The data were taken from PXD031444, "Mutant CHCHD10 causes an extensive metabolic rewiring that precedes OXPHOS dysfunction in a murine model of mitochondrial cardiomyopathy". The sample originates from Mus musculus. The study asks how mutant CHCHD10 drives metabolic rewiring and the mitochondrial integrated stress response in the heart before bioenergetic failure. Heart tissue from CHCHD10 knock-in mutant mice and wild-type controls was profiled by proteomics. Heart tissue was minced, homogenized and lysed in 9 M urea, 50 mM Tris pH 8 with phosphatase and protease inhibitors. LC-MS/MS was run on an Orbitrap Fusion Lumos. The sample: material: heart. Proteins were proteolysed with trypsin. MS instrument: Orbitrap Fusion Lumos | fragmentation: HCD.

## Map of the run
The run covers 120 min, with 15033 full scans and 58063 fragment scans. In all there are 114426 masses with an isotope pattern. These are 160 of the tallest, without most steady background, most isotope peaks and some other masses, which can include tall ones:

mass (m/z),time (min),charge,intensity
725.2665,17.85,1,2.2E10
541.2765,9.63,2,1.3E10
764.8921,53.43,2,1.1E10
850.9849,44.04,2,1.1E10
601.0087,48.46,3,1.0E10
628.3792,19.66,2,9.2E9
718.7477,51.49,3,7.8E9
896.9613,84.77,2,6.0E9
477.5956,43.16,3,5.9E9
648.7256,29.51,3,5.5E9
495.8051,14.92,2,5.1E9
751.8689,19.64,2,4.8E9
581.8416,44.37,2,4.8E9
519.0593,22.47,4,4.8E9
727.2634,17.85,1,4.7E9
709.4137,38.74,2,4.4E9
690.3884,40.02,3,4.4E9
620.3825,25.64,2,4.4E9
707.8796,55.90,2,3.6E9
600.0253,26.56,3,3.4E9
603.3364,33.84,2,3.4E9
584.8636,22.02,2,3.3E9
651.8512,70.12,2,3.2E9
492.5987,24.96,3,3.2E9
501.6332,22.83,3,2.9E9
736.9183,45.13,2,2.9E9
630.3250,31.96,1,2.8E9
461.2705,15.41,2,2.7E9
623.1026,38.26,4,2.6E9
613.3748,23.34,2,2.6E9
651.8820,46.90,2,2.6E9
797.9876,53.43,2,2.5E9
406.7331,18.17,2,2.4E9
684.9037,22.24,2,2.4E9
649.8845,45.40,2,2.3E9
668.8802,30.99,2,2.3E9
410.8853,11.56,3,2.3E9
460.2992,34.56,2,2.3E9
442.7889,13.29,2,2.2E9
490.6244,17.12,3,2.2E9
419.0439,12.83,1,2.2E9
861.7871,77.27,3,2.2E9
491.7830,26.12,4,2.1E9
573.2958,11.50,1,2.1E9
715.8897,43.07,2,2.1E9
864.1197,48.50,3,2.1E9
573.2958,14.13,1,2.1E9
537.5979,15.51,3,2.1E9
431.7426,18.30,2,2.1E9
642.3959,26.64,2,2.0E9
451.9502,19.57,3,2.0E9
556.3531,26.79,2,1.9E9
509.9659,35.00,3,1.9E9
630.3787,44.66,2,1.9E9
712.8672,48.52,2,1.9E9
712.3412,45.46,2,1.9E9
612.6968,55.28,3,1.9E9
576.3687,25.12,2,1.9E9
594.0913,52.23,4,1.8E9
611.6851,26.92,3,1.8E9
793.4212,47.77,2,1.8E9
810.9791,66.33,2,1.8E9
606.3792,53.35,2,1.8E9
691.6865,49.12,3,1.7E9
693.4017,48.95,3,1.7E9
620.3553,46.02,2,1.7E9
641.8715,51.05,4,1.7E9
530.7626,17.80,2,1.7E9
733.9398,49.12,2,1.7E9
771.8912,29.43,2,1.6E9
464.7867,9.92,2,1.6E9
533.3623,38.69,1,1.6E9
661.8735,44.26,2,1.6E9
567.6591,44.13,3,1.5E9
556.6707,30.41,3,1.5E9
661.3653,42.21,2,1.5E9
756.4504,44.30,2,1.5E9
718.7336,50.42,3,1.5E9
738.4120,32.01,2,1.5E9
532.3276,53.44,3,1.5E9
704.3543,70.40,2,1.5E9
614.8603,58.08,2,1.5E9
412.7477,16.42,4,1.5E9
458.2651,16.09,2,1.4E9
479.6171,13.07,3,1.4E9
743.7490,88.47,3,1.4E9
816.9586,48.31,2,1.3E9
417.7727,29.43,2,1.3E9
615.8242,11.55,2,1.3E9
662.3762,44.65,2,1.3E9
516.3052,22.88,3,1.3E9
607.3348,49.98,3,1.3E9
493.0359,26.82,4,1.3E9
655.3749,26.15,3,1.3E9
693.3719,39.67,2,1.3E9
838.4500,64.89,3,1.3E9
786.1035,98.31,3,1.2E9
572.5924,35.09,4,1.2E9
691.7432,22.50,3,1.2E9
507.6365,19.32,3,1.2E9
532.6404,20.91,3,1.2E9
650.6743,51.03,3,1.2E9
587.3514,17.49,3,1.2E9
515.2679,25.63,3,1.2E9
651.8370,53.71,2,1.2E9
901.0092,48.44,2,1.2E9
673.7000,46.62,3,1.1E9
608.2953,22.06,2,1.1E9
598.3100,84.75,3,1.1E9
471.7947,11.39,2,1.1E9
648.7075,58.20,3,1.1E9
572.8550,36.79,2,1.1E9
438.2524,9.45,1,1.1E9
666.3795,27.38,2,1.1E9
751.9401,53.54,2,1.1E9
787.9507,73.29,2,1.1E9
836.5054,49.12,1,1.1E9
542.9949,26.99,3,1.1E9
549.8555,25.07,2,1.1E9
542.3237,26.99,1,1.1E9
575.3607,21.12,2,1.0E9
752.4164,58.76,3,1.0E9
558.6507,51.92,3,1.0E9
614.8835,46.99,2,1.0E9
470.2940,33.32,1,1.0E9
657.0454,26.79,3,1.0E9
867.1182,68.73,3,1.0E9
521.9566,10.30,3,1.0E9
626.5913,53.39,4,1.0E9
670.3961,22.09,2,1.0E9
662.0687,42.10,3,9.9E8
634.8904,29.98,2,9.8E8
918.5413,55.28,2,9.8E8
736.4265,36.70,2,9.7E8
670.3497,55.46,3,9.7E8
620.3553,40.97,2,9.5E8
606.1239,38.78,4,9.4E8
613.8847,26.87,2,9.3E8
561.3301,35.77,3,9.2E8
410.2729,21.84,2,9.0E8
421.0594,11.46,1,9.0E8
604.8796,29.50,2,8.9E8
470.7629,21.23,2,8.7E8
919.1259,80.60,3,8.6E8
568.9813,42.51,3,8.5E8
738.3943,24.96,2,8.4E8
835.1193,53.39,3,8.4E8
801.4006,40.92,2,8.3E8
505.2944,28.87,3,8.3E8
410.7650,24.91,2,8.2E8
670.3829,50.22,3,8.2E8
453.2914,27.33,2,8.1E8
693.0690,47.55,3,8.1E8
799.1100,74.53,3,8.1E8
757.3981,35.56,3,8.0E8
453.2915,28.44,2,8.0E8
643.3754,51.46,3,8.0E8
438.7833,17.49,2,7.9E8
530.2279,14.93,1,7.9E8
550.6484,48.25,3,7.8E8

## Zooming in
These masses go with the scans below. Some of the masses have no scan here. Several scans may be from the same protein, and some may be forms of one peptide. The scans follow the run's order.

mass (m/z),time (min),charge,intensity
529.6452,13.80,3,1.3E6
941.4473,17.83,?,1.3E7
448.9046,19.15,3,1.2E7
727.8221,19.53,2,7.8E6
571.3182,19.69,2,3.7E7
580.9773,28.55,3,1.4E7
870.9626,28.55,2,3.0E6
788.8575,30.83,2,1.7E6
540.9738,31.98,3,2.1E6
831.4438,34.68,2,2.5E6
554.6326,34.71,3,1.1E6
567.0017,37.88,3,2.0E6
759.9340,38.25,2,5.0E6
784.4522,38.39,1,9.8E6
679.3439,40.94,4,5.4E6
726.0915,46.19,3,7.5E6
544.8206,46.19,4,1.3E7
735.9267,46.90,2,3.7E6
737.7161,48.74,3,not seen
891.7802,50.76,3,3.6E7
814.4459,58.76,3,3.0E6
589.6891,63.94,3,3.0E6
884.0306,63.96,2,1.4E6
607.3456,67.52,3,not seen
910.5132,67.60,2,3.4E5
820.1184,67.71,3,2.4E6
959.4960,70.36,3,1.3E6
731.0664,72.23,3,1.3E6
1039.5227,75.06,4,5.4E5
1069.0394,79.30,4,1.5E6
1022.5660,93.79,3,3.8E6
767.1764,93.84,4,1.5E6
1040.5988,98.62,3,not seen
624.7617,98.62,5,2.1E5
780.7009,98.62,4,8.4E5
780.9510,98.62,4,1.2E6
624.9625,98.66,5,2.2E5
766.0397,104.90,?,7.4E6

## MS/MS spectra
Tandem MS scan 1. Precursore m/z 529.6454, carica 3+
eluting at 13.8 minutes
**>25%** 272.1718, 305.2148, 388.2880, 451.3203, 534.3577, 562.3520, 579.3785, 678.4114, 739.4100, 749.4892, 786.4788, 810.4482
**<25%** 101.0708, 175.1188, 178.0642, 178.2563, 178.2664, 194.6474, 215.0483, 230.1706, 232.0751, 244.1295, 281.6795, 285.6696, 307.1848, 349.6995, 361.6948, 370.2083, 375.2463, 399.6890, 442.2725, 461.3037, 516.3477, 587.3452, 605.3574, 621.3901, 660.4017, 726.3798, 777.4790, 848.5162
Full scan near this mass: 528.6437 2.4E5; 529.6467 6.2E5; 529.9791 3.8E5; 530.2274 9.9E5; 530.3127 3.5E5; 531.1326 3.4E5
Candidate sequences:
1. TK[+304.2071]SGVAC[+57.0215]QK[+304.2071] [secure]
Protein: Plasminogen (Plg, P20918)
Fragment matches: 101.0708 (immonium Q); 232.0751 (int. AC[+57.0215]); 244.1295 (int. SGV); 281.6795 (y2-NH3²⁺); 305.2148 (whole tag); 361.6948 (y3-NH3²⁺); 370.2083 (y3²⁺); 451.3203 (y1); 516.3477 (b2-H2O); 534.3577 (b2); 562.3520 (y2-NH3); 579.3785 (y2); 621.3901 (b3); 660.4017 (b4-H2O); 678.4114 (b4); 739.4100 (y3); 749.4892 (a5); 777.4790 (b5); 810.4482 (y4); 848.5162 (b6)

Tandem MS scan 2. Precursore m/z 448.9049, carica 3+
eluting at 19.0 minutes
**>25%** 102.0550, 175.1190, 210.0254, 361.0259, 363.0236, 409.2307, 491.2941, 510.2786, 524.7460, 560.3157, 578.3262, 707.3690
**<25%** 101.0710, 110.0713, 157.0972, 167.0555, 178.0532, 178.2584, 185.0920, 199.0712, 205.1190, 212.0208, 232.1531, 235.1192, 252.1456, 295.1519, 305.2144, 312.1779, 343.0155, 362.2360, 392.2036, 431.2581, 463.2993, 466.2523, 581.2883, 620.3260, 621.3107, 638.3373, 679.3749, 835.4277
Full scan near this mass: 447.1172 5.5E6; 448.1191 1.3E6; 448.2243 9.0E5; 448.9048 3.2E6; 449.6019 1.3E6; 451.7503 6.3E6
Candidate sequences:
1. [+304.2071]-WSEQTPHR [secure]
Protein: Plasminogen (Plg, P20918)
Fragment matches: 101.0710 (immonium Q); 102.0550 (immonium E); 110.0713 (immonium H); 175.1190 (y1); 205.1190 (y3²⁺); 235.1192 (int. PH); 295.1519 (y2-NH3); 305.2144 (whole tag); 312.1779 (y2); 392.2036 (y3-NH3); 409.2307 (y3); 463.2993 (a1); 491.2941 (b1); 510.2786 (y4); 560.3157 (b2-H2O); 578.3262 (b2); 620.3260 (y5-H2O); 621.3107 (y5-NH3); 638.3373 (y5); 679.3749 (a3); 707.3690 (b3); 835.4277 (b4)

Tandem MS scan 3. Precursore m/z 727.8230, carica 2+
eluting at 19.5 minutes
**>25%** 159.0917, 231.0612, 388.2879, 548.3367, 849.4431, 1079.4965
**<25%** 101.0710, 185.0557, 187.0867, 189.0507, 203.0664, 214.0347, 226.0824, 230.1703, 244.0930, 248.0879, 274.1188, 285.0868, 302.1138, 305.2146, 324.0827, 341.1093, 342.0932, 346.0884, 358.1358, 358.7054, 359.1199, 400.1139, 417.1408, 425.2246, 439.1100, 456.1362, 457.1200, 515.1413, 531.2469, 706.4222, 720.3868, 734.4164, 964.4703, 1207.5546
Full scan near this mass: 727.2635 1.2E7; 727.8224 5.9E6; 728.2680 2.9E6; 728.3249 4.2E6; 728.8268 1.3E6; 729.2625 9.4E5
Candidate sequences:
1. K[+304.2071]DWDDDQND [probable]
Protein: T-complex protein 1 subunit theta (Cct8, P42932)
Fragment matches: 101.0710 (immonium Q); 159.0917 (immonium W); 231.0612 (y2-NH3); 244.0930 (int. DQ); 248.0879 (y2); 274.1188 (int. DW-CO); 302.1138 (int. DW); 305.2146 (whole tag); 346.0884 (int. DDD); 358.1358 (y3-H2O); 359.1199 (y3-NH3); 417.1408 (int. DWD); 425.2246 (b4²⁺); 531.2469 (b6-H2O²⁺); 548.3367 (b2); 706.4222 (a3); 734.4164 (b3); 849.4431 (b4); 964.4703 (b5); 1079.4965 (b6); 1207.5546 (b7)

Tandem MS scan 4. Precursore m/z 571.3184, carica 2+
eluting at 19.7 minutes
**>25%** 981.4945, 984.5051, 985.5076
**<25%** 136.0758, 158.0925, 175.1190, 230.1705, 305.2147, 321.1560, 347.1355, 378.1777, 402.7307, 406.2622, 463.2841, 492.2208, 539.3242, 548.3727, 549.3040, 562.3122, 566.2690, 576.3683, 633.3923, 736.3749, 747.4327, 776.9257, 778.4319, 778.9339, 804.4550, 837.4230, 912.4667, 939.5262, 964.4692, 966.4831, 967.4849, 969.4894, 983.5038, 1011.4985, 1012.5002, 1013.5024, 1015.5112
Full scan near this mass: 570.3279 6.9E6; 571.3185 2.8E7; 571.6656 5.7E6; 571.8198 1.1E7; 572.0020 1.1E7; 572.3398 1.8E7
Candidate sequences:
1. [+304.2071]-TGIGNGYR [secure]
Protein: Plasminogen (Plg, P20918)
Fragment matches: 136.0758 (immonium Y); 158.0925 (y1-NH3); 175.1190 (y1); 305.2147 (whole tag); 321.1560 (y2-NH3); 378.1777 (y3-NH3); 406.2622 (b1); 463.2841 (b2); 492.2208 (y4-NH3); 548.3727 (a3); 562.3122 (p-H2O²⁺); 566.2690 (y5); 576.3683 (b3); 633.3923 (b4); 736.3749 (y7); 747.4327 (b5); 804.4550 (b6)

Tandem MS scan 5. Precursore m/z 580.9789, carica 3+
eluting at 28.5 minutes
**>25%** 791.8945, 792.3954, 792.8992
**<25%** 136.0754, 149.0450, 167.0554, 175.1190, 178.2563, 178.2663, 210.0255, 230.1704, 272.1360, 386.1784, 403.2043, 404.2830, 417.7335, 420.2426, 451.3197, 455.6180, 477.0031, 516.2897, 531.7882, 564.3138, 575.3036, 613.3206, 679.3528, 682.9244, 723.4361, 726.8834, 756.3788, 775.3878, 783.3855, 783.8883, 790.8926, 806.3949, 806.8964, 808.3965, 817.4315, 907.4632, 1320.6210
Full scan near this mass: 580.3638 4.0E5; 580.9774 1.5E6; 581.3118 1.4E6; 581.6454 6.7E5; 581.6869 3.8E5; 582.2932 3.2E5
Candidate sequences:
1. [+304.2071]-VC[+57.0215]NRVEYLNNR [secure]
Protein: Plasminogen (Plg, P20918)
Fragment matches: 136.0754 (immonium Y); 175.1190 (y1); 272.1360 (y2-NH3); 386.1784 (y3-NH3); 403.2043 (y3); 404.2830 (b1); 417.7335 (b4²⁺); 516.2897 (y4); 531.7882 (b6²⁺); 564.3138 (b2); 575.3036 (p-NH3³⁺); 613.3206 (b7²⁺); 679.3528 (y5); 726.8834 (b9²⁺); 775.3878 (b10-NH3²⁺); 808.3965 (y6); 817.4315 (b4-NH3); 907.4632 (y7); 1320.6210 (y10-NH3)

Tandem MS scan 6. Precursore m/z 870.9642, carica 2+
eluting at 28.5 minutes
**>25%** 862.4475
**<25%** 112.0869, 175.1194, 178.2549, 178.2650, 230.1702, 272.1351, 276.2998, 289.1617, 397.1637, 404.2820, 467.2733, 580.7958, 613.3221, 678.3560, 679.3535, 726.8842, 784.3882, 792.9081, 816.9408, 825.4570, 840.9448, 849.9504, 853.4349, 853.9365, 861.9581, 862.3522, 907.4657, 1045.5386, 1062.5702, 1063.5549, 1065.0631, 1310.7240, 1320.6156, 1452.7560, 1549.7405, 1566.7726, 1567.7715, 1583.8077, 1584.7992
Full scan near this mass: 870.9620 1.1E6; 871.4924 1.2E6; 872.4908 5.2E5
The same neutral mass as scan 5, in a different charge state and at about the same time. Recurring here: scan 5's b1, b7²⁺, b9²⁺, y1, y5 and y7.
Candidate sequences:
1. [+304.2071]-VC[+57.0215]NRVEYLNNR [secure]
Protein: Plasminogen (Plg, P20918)
Fragment matches: 112.0869 (immonium R-NH3); 175.1194 (y1); 272.1351 (y2-NH3); 289.1617 (y2); 404.2820 (b1); 467.2733 (b5²⁺); 580.7958 (y9-NH3²⁺); 613.3221 (b7²⁺); 678.3560 (b3); 679.3535 (y5); 726.8842 (b9²⁺); 861.9581 (p-H2O²⁺); 862.4475 (p-NH3²⁺); 907.4657 (y7); 1045.5386 (b6-NH3); 1062.5702 (b6); 1063.5549 (y8); 1320.6156 (y10-NH3); 1452.7560 (b9)

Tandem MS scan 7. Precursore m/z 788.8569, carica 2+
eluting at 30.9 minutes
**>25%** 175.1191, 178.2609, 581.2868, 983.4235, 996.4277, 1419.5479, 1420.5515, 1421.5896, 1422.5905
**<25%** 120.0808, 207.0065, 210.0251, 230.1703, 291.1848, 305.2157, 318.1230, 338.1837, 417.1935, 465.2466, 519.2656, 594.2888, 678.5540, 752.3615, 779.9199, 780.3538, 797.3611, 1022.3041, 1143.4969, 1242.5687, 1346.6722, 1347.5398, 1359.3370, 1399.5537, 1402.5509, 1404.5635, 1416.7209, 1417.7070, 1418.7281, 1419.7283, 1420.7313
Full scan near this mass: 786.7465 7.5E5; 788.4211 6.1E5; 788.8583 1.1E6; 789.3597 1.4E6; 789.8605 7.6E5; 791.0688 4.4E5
Candidate sequences:
1. [+304.2071]-C[+57.0215]EGETDFVC[+57.0215]R [secure]
Protein: Plasminogen (Plg, P20918)
Fragment matches: 120.0808 (immonium F); 175.1191 (y1); 305.2157 (whole tag); 318.1230 (y2-NH3); 417.1935 (y3-NH3); 465.2466 (b1); 581.2868 (y4); 594.2888 (b2); 752.3615 (a4); 780.3538 (b4); 797.3611 (y6); 983.4235 (y8); 996.4277 (b6); 1143.4969 (b7); 1242.5687 (b8)

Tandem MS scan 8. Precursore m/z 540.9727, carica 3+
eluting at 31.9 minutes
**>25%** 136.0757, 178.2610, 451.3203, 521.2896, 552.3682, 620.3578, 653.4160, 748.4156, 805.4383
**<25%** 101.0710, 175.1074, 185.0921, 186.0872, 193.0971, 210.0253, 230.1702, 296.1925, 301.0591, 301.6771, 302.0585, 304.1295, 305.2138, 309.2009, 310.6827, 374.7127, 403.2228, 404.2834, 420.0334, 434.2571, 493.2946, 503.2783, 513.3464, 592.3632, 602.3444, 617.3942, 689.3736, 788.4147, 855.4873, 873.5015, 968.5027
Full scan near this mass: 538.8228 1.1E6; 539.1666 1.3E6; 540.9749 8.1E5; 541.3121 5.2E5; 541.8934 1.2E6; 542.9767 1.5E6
Candidate sequences:
1. [+304.2071]-ESVQGYTTK[+304.2071] [probable]
Protein: Ubiquitin carboxyl-terminal hydrolase 10 (Usp10, P52479)
Fragment matches: 101.0710 (immonium Q); 136.0757 (immonium Y); 186.0872 (int. QG); 305.2138 (whole tag); 434.2571 (b1); 451.3203 (y1); 493.2946 (a2); 503.2783 (b2-H2O); 521.2896 (b2); 552.3682 (y2); 592.3632 (a3); 602.3444 (b3-H2O); 620.3578 (b3); 653.4160 (y3); 748.4156 (b4); 788.4147 (b5-NH3); 805.4383 (b5); 855.4873 (y5-H2O); 873.5015 (y5); 968.5027 (b6)

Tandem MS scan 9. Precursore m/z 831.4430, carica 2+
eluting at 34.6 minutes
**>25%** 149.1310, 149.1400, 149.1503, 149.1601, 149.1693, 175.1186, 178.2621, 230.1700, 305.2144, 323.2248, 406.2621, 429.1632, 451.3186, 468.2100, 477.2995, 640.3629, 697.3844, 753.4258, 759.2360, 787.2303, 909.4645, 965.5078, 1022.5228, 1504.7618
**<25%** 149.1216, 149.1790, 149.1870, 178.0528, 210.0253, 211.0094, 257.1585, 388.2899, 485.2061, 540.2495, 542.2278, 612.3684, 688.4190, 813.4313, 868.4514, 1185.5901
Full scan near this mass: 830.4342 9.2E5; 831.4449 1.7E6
Candidate sequences:
1. [+304.2071]-TAYGPN[+0.9840]GMNK[+304.2071] [secure]
Protein: T-complex protein 1 subunit theta (Cct8, P42932)
Fragment matches: 305.2144 (whole tag); 406.2621 (b1); 451.3186 (y1); 477.2995 (b2); 612.3684 (a3); 640.3629 (b3); 697.3844 (b4); 753.4258 (y4); 868.4514 (y5); 909.4645 (b6); 965.5078 (y6); 1022.5228 (y7); 1185.5901 (y8)

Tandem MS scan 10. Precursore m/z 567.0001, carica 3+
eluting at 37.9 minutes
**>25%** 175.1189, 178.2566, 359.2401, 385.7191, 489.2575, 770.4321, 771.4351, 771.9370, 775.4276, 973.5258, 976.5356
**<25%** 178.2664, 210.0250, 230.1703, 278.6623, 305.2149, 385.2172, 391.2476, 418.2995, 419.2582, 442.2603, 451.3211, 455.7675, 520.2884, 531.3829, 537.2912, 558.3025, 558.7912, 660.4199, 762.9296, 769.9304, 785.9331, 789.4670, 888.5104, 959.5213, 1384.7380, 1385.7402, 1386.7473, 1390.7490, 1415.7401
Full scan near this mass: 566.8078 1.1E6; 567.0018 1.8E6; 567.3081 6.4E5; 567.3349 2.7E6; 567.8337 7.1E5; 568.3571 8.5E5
Candidate sequences:
1. [+304.2071]-LLEEESSK[+304.2071]R [secure]
Protein: Switch-associated protein 70 (Swap70, Q6A028)
Fragment matches: 175.1189 (y1); 305.2149 (whole tag); 391.2476 (y4²⁺); 418.2995 (b1); 455.7675 (y5²⁺); 520.2884 (y6²⁺); 531.3829 (b2); 660.4199 (b3); 789.4670 (b4)

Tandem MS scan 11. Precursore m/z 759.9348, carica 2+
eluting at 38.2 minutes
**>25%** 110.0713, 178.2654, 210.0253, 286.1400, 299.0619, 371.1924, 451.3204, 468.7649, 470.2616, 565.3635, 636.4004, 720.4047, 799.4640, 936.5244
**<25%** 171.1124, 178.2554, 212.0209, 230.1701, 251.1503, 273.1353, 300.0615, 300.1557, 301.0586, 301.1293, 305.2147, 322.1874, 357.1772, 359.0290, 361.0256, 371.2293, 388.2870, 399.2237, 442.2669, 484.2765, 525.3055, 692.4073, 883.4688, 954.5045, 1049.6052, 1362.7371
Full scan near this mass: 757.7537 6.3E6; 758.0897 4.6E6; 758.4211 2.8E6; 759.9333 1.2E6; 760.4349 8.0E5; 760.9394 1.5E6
Candidate sequences:
1. VADIALHYANK[+304.2071] [secure]
Protein: T-complex protein 1 subunit theta (Cct8, P42932)
Fragment matches: 110.0713 (immonium H); 171.1124 (b2); 251.1503 (int. LH); 273.1353 (int. HY-CO); 286.1400 (b3); 300.1557 (int. ADI); 301.1293 (int. HY); 305.2147 (whole tag); 322.1874 (int. ALH); 371.1924 (int. ADIA); 371.2293 (a4); 399.2237 (b4); 442.2669 (a5); 451.3204 (y1); 468.7649 (y5²⁺); 470.2616 (b5); 525.3055 (y6²⁺); 565.3635 (y2); 636.4004 (y3); 692.4073 (a7); 720.4047 (b7); 799.4640 (y4); 883.4688 (b8); 936.5244 (y5); 954.5045 (b9); 1049.6052 (y6)

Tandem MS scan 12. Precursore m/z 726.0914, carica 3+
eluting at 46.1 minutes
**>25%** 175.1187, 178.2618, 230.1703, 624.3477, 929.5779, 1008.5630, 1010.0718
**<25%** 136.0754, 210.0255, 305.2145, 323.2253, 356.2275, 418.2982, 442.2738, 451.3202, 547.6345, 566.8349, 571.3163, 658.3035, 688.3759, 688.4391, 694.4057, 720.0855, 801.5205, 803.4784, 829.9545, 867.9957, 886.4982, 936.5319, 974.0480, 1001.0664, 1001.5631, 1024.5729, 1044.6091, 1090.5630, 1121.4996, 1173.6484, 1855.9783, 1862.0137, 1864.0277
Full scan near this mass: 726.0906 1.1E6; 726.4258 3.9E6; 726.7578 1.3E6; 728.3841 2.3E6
Candidate sequences:
1. [+304.2071]-HEK[+304.2071]EDGAISTIVLR [secure]
Protein: T-complex protein 1 subunit theta (Cct8, P42932)
Fragment matches: 175.1187 (y1); 305.2145 (whole tag); 442.2738 (b1); 566.8349 (b4²⁺); 571.3163 (b2); 624.3477 (b5²⁺); 688.3759 (b7²⁺); 688.4391 (y6); 720.0855 (p-H2O³⁺); 801.5205 (y7); 803.4784 (y12²⁺); 829.9545 (b10-H2O²⁺); 867.9957 (y13²⁺); 886.4982 (b11-H2O²⁺); 929.5779 (y9); 1044.6091 (y10); 1173.6484 (y11)

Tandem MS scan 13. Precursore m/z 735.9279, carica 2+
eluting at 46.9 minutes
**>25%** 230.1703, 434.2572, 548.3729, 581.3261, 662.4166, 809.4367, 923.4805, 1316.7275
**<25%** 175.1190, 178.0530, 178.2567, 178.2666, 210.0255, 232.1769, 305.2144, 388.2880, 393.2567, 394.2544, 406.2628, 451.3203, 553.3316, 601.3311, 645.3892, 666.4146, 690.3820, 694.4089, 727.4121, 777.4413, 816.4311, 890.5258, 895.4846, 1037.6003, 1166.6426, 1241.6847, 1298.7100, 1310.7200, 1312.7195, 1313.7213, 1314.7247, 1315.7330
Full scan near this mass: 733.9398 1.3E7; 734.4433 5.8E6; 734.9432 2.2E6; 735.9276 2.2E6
Candidate sequences:
1. [+304.2071]-EFIDNPK[+304.2071] [secure]
Protein: Mitochondrial chaperone BCS1 (Bcs1l, Q9CZP5)
Fragment matches: 305.2144 (whole tag); 406.2628 (a1); 434.2572 (b1); 451.3203 (y1); 548.3729 (y2); 553.3316 (a2); 581.3261 (b2); 645.3892 (y3-NH3); 662.4166 (y3); 666.4146 (a3); 694.4089 (b3); 727.4121 (p-NH3²⁺); 777.4413 (y4); 809.4367 (b4); 890.5258 (y5); 895.4846 (a5); 923.4805 (b5); 1037.6003 (y6)

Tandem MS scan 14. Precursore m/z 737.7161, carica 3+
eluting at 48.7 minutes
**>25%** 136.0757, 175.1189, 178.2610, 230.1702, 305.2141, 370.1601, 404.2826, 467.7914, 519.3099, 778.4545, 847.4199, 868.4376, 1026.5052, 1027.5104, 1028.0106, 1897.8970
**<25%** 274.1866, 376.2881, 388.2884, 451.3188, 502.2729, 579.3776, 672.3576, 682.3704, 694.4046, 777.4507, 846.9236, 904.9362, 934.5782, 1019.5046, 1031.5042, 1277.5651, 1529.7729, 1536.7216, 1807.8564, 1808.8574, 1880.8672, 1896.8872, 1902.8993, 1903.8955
Candidate sequences:
1. [+304.2071]-VDYGEYMDK[+304.2071]NNVR [secure]
Protein: Single-stranded DNA-binding protein, mitochondrial (Ssbp1, Q9CYR0)
Fragment matches: 136.0757 (immonium Y); 175.1189 (y1); 274.1866 (y2); 305.2141 (whole tag); 376.2881 (a1); 404.2826 (b1); 467.7914 (y5²⁺); 502.2729 (y4); 519.3099 (b2); 672.3576 (y8²⁺); 682.3704 (b3); 846.9236 (y11²⁺); 847.4199 (y11²⁺ 13C); 868.4376 (b5); 934.5782 (y5); 1031.5042 (b6); 1277.5651 (b8); 1529.7729 (y10); 1807.8564 (y12); 1808.8574 (y12 13C)

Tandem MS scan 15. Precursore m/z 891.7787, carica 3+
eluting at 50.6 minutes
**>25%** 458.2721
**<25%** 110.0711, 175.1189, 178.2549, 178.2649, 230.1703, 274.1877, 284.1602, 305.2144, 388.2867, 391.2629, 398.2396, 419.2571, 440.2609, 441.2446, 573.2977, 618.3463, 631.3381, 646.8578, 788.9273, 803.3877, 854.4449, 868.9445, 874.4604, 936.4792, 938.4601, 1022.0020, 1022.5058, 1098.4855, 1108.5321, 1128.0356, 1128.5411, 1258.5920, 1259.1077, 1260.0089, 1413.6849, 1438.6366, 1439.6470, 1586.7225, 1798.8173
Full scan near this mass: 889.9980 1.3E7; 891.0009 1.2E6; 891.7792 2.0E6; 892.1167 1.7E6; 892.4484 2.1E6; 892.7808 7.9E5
Candidate sequences:
1. [+304.2071]-NPDGDK[+304.2071]GPWC[+57.0215]YTTDPSVR [secure]
Protein: Plasminogen (Plg, P20918)
Fragment matches: 175.1189 (y1); 274.1877 (y2); 284.1602 (int. PSV); 305.2144 (whole tag); 391.2629 (a1); 419.2571 (b1); 440.2609 (y4-H2O); 441.2446 (y4-NH3); 458.2721 (y4); 573.2977 (y5); 618.3463 (b6²⁺); 631.3381 (b3); 646.8578 (b7²⁺); 803.3877 (b5); 874.4604 (int. PDGDK[+304.2071]G); 938.4601 (y8); 1022.0020 (y15²⁺); 1022.5058 (y15²⁺ 13C); 1098.4855 (y9); 1108.5321 (b14²⁺); 1128.0356 (y17²⁺); 1128.5411 (y17²⁺ 13C); 1438.6366 (y12); 1439.6470 (y12 13C)

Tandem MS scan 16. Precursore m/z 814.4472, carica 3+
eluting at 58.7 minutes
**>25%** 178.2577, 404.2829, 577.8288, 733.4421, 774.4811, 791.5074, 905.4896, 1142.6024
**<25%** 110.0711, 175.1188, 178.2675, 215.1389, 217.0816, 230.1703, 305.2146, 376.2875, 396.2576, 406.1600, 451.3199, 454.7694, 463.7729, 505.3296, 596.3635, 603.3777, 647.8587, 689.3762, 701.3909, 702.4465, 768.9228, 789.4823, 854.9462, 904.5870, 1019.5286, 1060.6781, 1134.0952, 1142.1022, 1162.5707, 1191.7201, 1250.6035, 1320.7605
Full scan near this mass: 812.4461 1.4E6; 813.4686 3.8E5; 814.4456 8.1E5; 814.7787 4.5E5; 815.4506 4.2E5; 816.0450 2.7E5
Candidate sequences:
1. [+304.2071]-VTLDGDSEEMGVIPSK[+304.2071]R [secure]
Protein: Disks large homolog 2 (Dlg2, Q91XM9)
Fragment matches: 175.1188 (y1); 215.1389 (int. TL); 217.0816 (int. SE); 305.2146 (whole tag); 376.2875 (a1); 396.2576 (y4²⁺); 404.2829 (b1); 505.3296 (b2); 596.3635 (y8²⁺); 733.4421 (b4); 768.9228 (y11²⁺); 774.4811 (y4-NH3); 791.5074 (y4); 854.9462 (y13²⁺); 904.5870 (y5); 905.4896 (b6); 1019.5286 (y16²⁺); 1060.6781 (y7); 1191.7201 (y8); 1250.6035 (b9); 1320.7605 (y9)

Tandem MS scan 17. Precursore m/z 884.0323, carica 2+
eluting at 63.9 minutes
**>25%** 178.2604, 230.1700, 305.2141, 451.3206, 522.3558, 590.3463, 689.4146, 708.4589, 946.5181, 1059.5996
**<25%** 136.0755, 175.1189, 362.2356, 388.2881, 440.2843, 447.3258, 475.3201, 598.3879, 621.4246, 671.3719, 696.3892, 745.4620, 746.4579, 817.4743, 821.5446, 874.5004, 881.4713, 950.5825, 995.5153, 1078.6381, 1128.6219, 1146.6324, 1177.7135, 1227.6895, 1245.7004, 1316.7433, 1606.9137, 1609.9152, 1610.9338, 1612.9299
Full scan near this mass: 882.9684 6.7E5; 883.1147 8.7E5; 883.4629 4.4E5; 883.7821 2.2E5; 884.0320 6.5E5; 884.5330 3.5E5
Candidate sequences:
1. [+304.2071]-GLDVQEISVAK[+304.2071] [secure]
Protein: Plasminogen (Plg, P20918)
Fragment matches: 305.2141 (whole tag); 362.2356 (b1); 447.3258 (a2); 451.3206 (y1); 475.3201 (b2); 522.3558 (y2); 590.3463 (b3); 621.4246 (y3); 689.4146 (b4); 708.4589 (y4); 817.4743 (b5); 821.5446 (y5); 946.5181 (b6); 950.5825 (y6); 1059.5996 (b7); 1078.6381 (y7); 1128.6219 (b8-H2O); 1146.6324 (b8); 1177.7135 (y8); 1227.6895 (b9-H2O); 1245.7004 (b9); 1316.7433 (b10)

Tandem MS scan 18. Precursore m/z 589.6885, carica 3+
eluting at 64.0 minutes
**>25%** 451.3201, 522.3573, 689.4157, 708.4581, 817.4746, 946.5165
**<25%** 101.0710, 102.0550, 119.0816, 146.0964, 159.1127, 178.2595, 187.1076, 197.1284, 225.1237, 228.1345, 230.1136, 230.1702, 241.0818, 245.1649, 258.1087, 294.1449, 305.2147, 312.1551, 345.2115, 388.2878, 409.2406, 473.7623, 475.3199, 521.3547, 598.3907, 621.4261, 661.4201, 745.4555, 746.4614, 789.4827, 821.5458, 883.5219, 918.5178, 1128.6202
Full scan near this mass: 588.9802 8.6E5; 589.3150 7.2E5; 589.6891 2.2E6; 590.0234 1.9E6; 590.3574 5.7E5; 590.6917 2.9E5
Same neutral mass as scan 17, in a different charge state and at about the same time. Recurring here: that scan's b4, b5, b6, y1, y2, y3, y4 and y5.
Candidate sequences:
1. [+304.2071]-GLDVQEISVAK[+304.2071] [secure]
Protein: Plasminogen (Plg, P20918)
Fragment matches: 101.0710 (immonium Q); 102.0550 (immonium E); 159.1127 (int. SV-CO); 187.1076 (int. SV); 228.1345 (int. VQ); 230.1136 (int. QE-CO); 258.1087 (int. QE); 305.2147 (whole tag); 451.3201 (y1); 475.3199 (b2); 522.3573 (y2); 621.4261 (y3); 661.4201 (a4); 689.4157 (b4); 708.4581 (y4); 789.4827 (a5); 817.4746 (b5); 821.5458 (y5); 918.5178 (a6); 946.5165 (b6); 1128.6202 (b8-H2O)

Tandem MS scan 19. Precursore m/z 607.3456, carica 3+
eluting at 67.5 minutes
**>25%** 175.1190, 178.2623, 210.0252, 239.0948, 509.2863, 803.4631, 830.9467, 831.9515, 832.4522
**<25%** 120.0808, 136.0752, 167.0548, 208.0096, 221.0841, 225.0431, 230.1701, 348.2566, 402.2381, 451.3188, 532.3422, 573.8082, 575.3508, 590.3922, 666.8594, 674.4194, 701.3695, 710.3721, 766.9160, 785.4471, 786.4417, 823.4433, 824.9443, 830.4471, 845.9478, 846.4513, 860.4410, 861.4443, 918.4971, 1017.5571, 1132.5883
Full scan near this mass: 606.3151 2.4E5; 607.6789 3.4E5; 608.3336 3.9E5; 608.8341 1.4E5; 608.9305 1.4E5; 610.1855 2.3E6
Candidate sequences:
1. [+304.2071]-NLRDVDEVSSLLR [secure]
Protein: T-complex protein 1 subunit theta (Cct8, P42932)
Fragment matches: 175.1190 (y1); 402.2381 (b4²⁺); 509.2863 (b6²⁺); 532.3422 (b2); 573.8082 (b7²⁺); 575.3508 (y5); 666.8594 (b9²⁺); 674.4194 (y6); 701.3695 (b10-H2O²⁺); 710.3721 (b10²⁺); 766.9160 (b11²⁺); 786.4417 (b4-NH3); 803.4631 (b4); 918.4971 (y8); 1017.5571 (b6); 1132.5883 (y10)

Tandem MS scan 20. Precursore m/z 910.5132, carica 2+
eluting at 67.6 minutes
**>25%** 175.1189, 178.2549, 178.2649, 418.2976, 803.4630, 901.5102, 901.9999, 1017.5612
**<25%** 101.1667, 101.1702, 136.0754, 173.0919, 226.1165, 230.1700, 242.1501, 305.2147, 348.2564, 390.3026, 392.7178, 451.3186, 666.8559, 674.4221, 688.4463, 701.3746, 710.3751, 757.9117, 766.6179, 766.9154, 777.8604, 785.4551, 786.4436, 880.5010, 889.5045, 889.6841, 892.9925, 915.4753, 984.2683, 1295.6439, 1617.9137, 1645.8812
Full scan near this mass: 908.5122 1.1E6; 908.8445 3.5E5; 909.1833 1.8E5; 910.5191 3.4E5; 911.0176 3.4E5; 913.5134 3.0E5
The same neutral mass as scan 19, at another charge and at about the same time. The peaks in common include scan 19's b4, b6, b9²⁺, b10²⁺, b11²⁺, y1 and y6.
Candidate sequences:
1. [+304.2071]-NLRDVDEVSSLLR [secure]
Protein: T-complex protein 1 subunit theta (Cct8, P42932)
Fragment matches: 175.1189 (y1); 305.2147 (whole tag); 666.8559 (b9²⁺); 674.4221 (y6); 688.4463 (b3); 701.3746 (y12²⁺); 710.3751 (b10²⁺); 757.9117 (b11-H2O²⁺); 766.9154 (b11²⁺); 785.4551 (b4-H2O); 786.4436 (b4-NH3); 803.4630 (b4); 901.5102 (p-H2O²⁺); 901.9999 (p-NH3²⁺); 1017.5612 (b6); 1617.9137 (a12); 1645.8812 (b12)

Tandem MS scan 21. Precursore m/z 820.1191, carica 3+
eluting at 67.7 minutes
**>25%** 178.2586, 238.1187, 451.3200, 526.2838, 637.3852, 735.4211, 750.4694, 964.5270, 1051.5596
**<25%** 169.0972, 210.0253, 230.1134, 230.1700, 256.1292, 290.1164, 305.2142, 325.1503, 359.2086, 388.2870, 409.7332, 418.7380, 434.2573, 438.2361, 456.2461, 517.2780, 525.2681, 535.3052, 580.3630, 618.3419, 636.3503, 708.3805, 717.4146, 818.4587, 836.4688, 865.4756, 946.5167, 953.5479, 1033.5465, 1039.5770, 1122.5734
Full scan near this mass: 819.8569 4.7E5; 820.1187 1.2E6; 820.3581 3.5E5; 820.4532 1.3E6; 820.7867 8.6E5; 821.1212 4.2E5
Candidate sequences:
1. [+304.2071]-ETTVTQSPASLSMAIGEK[+304.2071] [secure]
Protein: Immunoglobulin kappa variable 17-121 (Igkv17-121, A0A0G2JFA8)
Fragment matches: 169.0972 (int. PA); 230.1134 (int. TQ); 238.1187 (int. SPA-H2O); 256.1292 (int. SPA); 290.1164 (int. SMA); 305.2142 (whole tag); 434.2573 (b1); 451.3200 (y1); 456.2461 (int. PASLS); 535.3052 (b2); 580.3630 (y2); 618.3419 (b3-H2O); 636.3503 (b3); 637.3852 (y3); 717.4146 (b4-H2O); 735.4211 (b4); 750.4694 (y4); 818.4587 (b5-H2O); 836.4688 (b5); 946.5167 (b6-H2O); 964.5270 (b6); 1033.5465 (b7-H2O); 1039.5770 (y7); 1051.5596 (b7)

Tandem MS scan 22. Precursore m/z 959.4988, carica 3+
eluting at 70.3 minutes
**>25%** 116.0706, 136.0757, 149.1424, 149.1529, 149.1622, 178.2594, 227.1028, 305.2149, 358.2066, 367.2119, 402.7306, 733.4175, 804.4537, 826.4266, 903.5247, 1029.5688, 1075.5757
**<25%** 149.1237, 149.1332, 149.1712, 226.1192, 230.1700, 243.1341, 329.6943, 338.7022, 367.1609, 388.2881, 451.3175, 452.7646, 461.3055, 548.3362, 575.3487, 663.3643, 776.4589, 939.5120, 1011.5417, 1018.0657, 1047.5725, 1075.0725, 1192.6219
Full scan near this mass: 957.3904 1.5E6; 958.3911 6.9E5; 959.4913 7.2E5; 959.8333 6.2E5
Candidate sequences: not identified

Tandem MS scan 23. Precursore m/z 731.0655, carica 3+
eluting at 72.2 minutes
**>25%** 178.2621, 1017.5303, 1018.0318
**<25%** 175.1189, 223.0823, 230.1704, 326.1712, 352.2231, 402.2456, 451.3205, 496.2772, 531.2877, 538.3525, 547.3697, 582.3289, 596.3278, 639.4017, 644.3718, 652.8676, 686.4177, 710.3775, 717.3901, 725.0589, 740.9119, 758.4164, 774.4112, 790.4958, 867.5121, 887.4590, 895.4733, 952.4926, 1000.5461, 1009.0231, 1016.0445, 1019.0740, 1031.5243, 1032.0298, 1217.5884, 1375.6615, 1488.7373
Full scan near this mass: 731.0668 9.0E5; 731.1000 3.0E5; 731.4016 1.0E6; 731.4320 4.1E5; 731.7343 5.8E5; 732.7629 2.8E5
Candidate sequences:
1. [+304.2071]-RLELGTGC[+57.0215]LENLENLR [secure]
Protein: CD180 antigen (Cd180, Q62192)
Fragment matches: 175.1189 (y1); 352.2231 (b3²⁺); 402.2456 (y3); 531.2877 (y4); 596.3278 (b8²⁺); 644.3718 (y5); 652.8676 (b9²⁺); 686.4177 (b3-NH3); 717.3901 (b10²⁺); 725.0589 (p-H2O³⁺); 758.4164 (y6); 774.4112 (b11²⁺); 887.4590 (y7); 895.4733 (b13²⁺); 952.4926 (b14²⁺); 1000.5461 (y8); 1217.5884 (y10); 1375.6615 (y12); 1488.7373 (y13)

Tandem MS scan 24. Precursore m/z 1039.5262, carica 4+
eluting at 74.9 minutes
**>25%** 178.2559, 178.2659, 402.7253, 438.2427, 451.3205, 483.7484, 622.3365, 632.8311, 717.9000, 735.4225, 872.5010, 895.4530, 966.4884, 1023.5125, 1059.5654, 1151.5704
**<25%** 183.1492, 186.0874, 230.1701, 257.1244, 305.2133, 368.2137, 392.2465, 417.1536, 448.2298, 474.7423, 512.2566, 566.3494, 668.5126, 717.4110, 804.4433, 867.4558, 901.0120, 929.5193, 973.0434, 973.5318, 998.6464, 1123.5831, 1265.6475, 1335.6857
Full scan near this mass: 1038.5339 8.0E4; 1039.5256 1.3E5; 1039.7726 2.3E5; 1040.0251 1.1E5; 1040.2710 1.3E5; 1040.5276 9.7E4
Candidate sequences:
1. [+304.2071]-STELC[+57.0215]AGQLAGGVDSC[+57.0215]QGDSGGPLVC[+57.0215]FEK[+304.2071]DK[+304.2071] [secure]
Protein: Plasminogen (Plg, P20918)
Fragment matches: 186.0874 (int. GQ); 257.1244 (int. AGQ); 305.2133 (whole tag); 392.2465 (b1); 417.1536 (int. C[+57.0215]AGQ); 451.3205 (y1); 566.3494 (y2); 622.3365 (b3); 717.4110 (b4-H2O); 717.9000 (y6²⁺); 735.4225 (b4); 867.4558 (a5); 872.5010 (y9²⁺); 895.4530 (b5); 901.0120 (y10²⁺); 929.5193 (y11²⁺); 966.4884 (b6); 973.0434 (y12²⁺); 998.6464 (y3); 1023.5125 (b7); 1151.5704 (b8); 1335.6857 (b10)

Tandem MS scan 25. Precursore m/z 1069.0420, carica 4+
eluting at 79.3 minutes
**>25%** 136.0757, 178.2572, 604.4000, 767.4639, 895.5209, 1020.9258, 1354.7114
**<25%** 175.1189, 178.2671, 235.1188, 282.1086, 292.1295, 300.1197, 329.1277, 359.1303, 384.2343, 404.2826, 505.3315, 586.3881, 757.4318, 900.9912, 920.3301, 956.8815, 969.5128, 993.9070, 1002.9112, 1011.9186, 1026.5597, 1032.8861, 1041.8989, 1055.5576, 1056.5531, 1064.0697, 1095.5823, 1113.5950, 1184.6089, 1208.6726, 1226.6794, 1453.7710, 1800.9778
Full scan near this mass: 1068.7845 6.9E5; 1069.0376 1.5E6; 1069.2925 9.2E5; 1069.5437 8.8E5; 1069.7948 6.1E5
Candidate sequences:
1. [+304.2071]-VTVYQMSLPSDSTGMEDPTQPHIVGIQSPDQQAALAR as its M+1 isotope [probable]
Protein: Evolutionarily conserved signaling intermediate in Toll pathway, mitochondrial (Ecsit, Q9QZH6)
Fragment matches: 136.0757 (immonium Y); 175.1189 (y1); 235.1188 (int. PH); 282.1086 (int. PSD-H2O); 292.1295 (int. YQ); 300.1197 (int. PSD); 404.2826 (b1); 505.3315 (b2); 586.3881 (b3-H2O); 604.4000 (b3); 757.4318 (y7); 767.4639 (b4); 895.5209 (b5); 900.9912 (y17²⁺); 969.5128 (y9); 1026.5597 (b6); 1055.5576 (y20-NH3²⁺); 1056.5531 (y10); 1064.0697 (y20²⁺); 1095.5823 (b7-H2O); 1113.5950 (b7); 1184.6089 (y11); 1208.6726 (b8-H2O); 1226.6794 (b8); 1354.7114 (y13); 1453.7710 (y14); 1800.9778 (y17)

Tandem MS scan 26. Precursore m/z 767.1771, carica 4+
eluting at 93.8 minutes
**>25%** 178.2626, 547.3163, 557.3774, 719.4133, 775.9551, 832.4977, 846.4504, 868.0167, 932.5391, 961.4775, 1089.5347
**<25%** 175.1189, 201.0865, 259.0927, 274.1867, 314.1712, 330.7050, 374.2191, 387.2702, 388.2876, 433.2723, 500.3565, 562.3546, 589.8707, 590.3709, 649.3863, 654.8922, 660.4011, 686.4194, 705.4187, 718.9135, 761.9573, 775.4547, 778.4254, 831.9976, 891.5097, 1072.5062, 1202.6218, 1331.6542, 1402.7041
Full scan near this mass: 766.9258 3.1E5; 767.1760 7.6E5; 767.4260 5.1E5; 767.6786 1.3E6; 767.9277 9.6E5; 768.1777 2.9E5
Candidate sequences:
1. [+304.2071]-QNLSK[+304.2071]EELIAELQDC[+57.0215]EGLIVR [secure]
Protein: D-3-phosphoglycerate dehydrogenase (Phgdh, Q61753)
Fragment matches: 175.1189 (y1); 201.0865 (int. AE); 259.0927 (int. EE); 274.1867 (y2); 314.1712 (int. IAE); 387.2702 (y3); 433.2723 (b1); 500.3565 (y4); 547.3163 (b2); 557.3774 (y5); 562.3546 (int. K[+304.2071]E); 590.3709 (b5²⁺); 649.3863 (int. SK[+304.2071]E); 654.8922 (b6²⁺); 660.4011 (b3); 686.4194 (y6); 719.4133 (b7²⁺); 775.9551 (b8²⁺); 778.4254 (int. SK[+304.2071]EE); 832.4977 (b9²⁺); 846.4504 (y7); 868.0167 (b10²⁺); 932.5391 (b11²⁺); 961.4775 (y8); 1072.5062 (y9-NH3); 1089.5347 (y9); 1202.6218 (y10); 1331.6542 (y11); 1402.7041 (y12)

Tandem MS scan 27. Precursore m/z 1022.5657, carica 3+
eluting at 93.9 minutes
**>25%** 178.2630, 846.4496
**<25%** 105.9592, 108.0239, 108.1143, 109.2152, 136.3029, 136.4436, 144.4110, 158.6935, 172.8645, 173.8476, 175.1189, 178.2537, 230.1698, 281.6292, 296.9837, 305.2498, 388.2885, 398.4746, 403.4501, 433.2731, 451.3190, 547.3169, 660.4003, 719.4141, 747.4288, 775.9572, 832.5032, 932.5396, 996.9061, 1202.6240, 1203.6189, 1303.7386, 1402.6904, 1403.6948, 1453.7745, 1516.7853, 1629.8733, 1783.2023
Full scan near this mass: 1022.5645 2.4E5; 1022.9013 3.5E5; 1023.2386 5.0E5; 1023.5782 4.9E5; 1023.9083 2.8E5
Same neutral mass as scan 26, at another charge and at about the same time. Recurring here: that scan's b7²⁺, b8²⁺, b9²⁺, b11²⁺, y1, y7, y10 and y12.
Candidate sequences:
1. [+304.2071]-QNLSK[+304.2071]EELIAELQDC[+57.0215]EGLIVR [secure]
Protein: D-3-phosphoglycerate dehydrogenase (Phgdh, Q61753)
Fragment matches: 175.1189 (y1); 433.2731 (b1); 547.3169 (b2); 660.4003 (b3); 719.4141 (b7²⁺); 747.4288 (b4); 775.9572 (b8²⁺); 832.5032 (b9²⁺); 846.4496 (y7); 932.5396 (b11²⁺); 1202.6240 (y10); 1203.6189 (y10 13C); 1402.6904 (y12)

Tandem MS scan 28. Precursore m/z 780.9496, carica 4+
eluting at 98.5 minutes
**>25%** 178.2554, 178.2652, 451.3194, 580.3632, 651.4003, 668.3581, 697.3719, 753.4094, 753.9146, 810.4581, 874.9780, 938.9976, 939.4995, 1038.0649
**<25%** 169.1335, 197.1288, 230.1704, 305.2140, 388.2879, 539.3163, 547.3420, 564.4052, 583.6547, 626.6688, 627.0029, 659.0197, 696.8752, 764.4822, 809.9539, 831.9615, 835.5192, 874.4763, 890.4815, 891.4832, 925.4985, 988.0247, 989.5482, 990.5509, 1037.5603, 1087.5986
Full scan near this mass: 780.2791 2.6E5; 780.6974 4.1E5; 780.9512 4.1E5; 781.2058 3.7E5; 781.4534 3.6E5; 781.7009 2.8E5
Candidate sequences: no reliable match

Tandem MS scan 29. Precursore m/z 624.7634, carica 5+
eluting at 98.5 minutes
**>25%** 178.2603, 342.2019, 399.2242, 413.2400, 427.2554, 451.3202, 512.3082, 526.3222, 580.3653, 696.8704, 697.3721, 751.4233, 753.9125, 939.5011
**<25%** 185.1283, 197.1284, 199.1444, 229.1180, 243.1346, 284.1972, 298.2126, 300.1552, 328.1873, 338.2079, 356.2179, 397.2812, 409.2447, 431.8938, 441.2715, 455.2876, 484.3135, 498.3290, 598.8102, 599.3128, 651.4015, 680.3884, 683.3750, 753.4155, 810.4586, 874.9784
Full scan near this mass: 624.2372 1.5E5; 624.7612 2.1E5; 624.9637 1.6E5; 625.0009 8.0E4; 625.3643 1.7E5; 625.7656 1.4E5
Candidate sequences:
1. [+304.2071]-AWRHPDEPVLLEEPVVLALAEK[+304.2071] [probable]
Protein: Aldo-keto reductase family 1 member A1 (Akr1a1, Q9JII6)
Fragment matches: 431.8938 (b8³⁺); 451.3202 (y1); 580.3653 (y2); 598.8102 (b7²⁺); 599.3128 (b7²⁺ 13C); 651.4015 (y3); 696.8704 (b9²⁺); 697.3721 (b9²⁺ 13C); 753.4155 (b10²⁺); 753.9125 (b10²⁺ 13C)

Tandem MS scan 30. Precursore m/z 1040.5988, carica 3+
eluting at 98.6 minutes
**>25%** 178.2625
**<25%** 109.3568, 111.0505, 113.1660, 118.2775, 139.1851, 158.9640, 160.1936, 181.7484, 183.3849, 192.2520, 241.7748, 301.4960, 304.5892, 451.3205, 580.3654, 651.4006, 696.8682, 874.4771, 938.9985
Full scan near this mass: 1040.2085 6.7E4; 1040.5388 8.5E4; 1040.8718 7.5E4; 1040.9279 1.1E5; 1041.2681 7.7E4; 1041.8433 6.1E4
Same neutral mass as scan 29, in a different charge state and at about the same time. Recurring here: scan 29's b9²⁺, y1, y2 and y3.
Candidate sequences:
1. [+304.2071]-AWRHPDEPVLLEEPVVLALAEK[+304.2071] [probable]
Protein: Aldo-keto reductase family 1 member A1 (Akr1a1, Q9JII6)
Fragment matches: 451.3205 (y1); 580.3654 (y2); 651.4006 (y3); 696.8682 (b9²⁺); 874.4771 (b12²⁺); 938.9985 (b13²⁺)

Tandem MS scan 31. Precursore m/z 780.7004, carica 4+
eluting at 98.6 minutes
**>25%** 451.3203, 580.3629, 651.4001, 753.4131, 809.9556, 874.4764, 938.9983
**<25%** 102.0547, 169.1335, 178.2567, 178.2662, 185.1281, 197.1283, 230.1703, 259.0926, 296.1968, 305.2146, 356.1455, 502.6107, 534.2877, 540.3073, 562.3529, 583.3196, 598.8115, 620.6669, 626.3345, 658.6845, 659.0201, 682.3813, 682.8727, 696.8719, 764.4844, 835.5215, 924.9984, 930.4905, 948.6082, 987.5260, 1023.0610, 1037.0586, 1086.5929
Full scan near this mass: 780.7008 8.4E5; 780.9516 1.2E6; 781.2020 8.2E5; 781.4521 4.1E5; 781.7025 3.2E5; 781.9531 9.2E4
Same neutral mass as scan 30, in a different charge state and at about the same time. The peaks in common include scan 30's b9²⁺, b12²⁺, b13²⁺, y1, y2 and y3.
Candidate sequences:
1. [+304.2071]-AWRHPDEPVLLEEPVVLALAEK[+304.2071] [secure]
Protein: Aldo-keto reductase family 1 member A1 (Akr1a1, Q9JII6)
Fragment matches: 102.0547 (immonium E); 169.1335 (int. PV-CO); 185.1281 (int. LA); 197.1283 (int. PV); 259.0926 (int. EE); 296.1968 (int. PVV); 305.2146 (whole tag); 356.1455 (int. EEP); 451.3203 (y1); 502.6107 (b10³⁺); 534.2877 (b6²⁺); 540.3073 (b11³⁺); 562.3529 (y2-H2O); 580.3629 (y2); 583.3196 (b12³⁺); 598.8115 (b7²⁺); 626.3345 (b13³⁺); 651.4001 (y3); 658.6845 (b14³⁺); 659.0201 (b14³⁺ 13C); 696.8719 (b9²⁺); 753.4131 (b10²⁺); 764.4844 (y4); 809.9556 (b11²⁺); 835.5215 (y5); 874.4764 (b12²⁺); 930.4905 (b13-NH3²⁺); 938.9983 (b13²⁺); 948.6082 (y6); 987.5260 (b14²⁺); 1037.0586 (b15²⁺); 1086.5929 (b16²⁺)

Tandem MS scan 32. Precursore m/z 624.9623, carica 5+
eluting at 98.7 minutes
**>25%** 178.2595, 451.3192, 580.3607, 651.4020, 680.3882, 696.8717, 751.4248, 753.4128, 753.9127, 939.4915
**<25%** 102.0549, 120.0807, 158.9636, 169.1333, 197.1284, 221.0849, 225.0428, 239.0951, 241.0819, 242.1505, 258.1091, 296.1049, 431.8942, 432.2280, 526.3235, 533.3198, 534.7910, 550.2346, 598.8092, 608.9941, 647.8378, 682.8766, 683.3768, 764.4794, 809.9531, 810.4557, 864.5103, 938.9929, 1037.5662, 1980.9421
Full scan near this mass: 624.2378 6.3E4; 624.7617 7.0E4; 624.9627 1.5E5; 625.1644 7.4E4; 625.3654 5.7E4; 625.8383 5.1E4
Candidate sequences:
1. [+304.2071]-AWRHPDEPVLLEEPVVLALAEK[+304.2071] as its M+1 isotope [probable]
Protein: Aldo-keto reductase family 1 member A1 (Akr1a1, Q9JII6)
Fragment matches: 102.0549 (immonium E); 431.8942 (b8³⁺); 432.2280 (b8³⁺ 13C); 451.3192 (y1); 580.3607 (y2); 598.8092 (b7²⁺); 651.4020 (y3); 696.8717 (b9²⁺); 753.4128 (b10²⁺); 753.9127 (b10²⁺ 13C); 764.4794 (y4); 809.9531 (b11²⁺); 810.4557 (b11²⁺ 13C); 864.5103 (y13²⁺); 938.9929 (b13²⁺); 939.4915 (b13²⁺ 13C)

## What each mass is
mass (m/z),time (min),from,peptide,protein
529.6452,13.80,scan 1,TK[+304.2071]SGVAC[+57.0215]QK[+304.2071],Plg
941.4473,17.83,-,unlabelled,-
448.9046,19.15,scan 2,[+304.2071]-WSEQTPHR,Plg
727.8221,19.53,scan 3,K[+304.2071]DWDDDQND,Cct8
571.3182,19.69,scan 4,[+304.2071]-TGIGNGYR,Plg
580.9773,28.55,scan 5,[+304.2071]-VC[+57.0215]NRVEYLNNR,Plg
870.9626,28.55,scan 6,[+304.2071]-VC[+57.0215]NRVEYLNNR,Plg
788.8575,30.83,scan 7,[+304.2071]-C[+57.0215]EGETDFVC[+57.0215]R,Plg
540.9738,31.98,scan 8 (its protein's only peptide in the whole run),[+304.2071]-ESVQGYTTK[+304.2071],Usp10 (rests on one peptide)
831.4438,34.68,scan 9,[+304.2071]-TAYGPN[+0.9840]GMNK[+304.2071],Cct8
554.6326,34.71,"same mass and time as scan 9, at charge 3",[+304.2071]-TAYGPN[+0.9840]GMNK[+304.2071],Cct8
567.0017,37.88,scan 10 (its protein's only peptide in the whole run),[+304.2071]-LLEEESSK[+304.2071]R,Swap70 (rests on one peptide)
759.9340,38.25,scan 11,VADIALHYANK[+304.2071],Cct8
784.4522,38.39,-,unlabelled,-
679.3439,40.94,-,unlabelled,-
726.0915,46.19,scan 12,[+304.2071]-HEK[+304.2071]EDGAISTIVLR,Cct8
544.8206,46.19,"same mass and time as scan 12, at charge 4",[+304.2071]-HEK[+304.2071]EDGAISTIVLR,Cct8
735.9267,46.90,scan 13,[+304.2071]-EFIDNPK[+304.2071],Bcs1l
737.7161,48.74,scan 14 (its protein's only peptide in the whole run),[+304.2071]-VDYGEYMDK[+304.2071]NNVR,Ssbp1 (rests on one peptide)
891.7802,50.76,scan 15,[+304.2071]-NPDGDK[+304.2071]GPWC[+57.0215]YTTDPSVR,Plg
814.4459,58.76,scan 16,[+304.2071]-VTLDGDSEEMGVIPSK[+304.2071]R,Dlg2
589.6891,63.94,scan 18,[+304.2071]-GLDVQEISVAK[+304.2071],Plg
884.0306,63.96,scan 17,[+304.2071]-GLDVQEISVAK[+304.2071],Plg
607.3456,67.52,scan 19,[+304.2071]-NLRDVDEVSSLLR,Cct8
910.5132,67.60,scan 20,[+304.2071]-NLRDVDEVSSLLR,Cct8
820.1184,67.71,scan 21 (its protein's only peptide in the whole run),[+304.2071]-ETTVTQSPASLSMAIGEK[+304.2071],Igkv17-121 (rests on one peptide)
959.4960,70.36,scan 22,unlabelled,-
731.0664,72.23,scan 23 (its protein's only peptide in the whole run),[+304.2071]-RLELGTGC[+57.0215]LENLENLR,Cd180 (rests on one peptide)
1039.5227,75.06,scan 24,[+304.2071]-STELC[+57.0215]AGQLAGGVDSC[+57.0215]QGDSGGPLVC[+57.0215]FEK[+304.2071]DK[+304.2071],Plg
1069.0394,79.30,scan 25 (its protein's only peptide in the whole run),[+304.2071]-VTVYQMSLPSDSTGMEDPTQPHIVGIQSPDQQAALAR as its M+1 isotope,Ecsit (rests on one peptide)
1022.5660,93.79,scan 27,[+304.2071]-QNLSK[+304.2071]EELIAELQDC[+57.0215]EGLIVR,Phgdh
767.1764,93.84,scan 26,[+304.2071]-QNLSK[+304.2071]EELIAELQDC[+57.0215]EGLIVR,Phgdh
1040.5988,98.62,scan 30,[+304.2071]-AWRHPDEPVLLEEPVVLALAEK[+304.2071],Akr1a1
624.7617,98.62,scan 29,[+304.2071]-AWRHPDEPVLLEEPVVLALAEK[+304.2071],Akr1a1
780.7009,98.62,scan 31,[+304.2071]-AWRHPDEPVLLEEPVVLALAEK[+304.2071],Akr1a1
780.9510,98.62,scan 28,unlabelled,-
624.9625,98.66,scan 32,[+304.2071]-AWRHPDEPVLLEEPVVLALAEK[+304.2071] as its M+1 isotope,Akr1a1
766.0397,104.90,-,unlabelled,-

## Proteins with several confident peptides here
- Scans 1, 2, 4, 5, 6, 7, 15, 17, 18 and 24: 8 peptides of Plasminogen (Plg, P20918). These scans cover residues 53-62, 105-112, 118-126, 299-306, 428-445, 648-658, 730-740 and 743-773 of its 812 residues.
- Scans 3, 9, 11, 12, 19 and 20: 5 peptides of T-complex protein 1 subunit theta (Cct8, P42932). These scans cover residues 45-54, 153-165, 297-307, 365-378 and 540-548 of its 548 residues.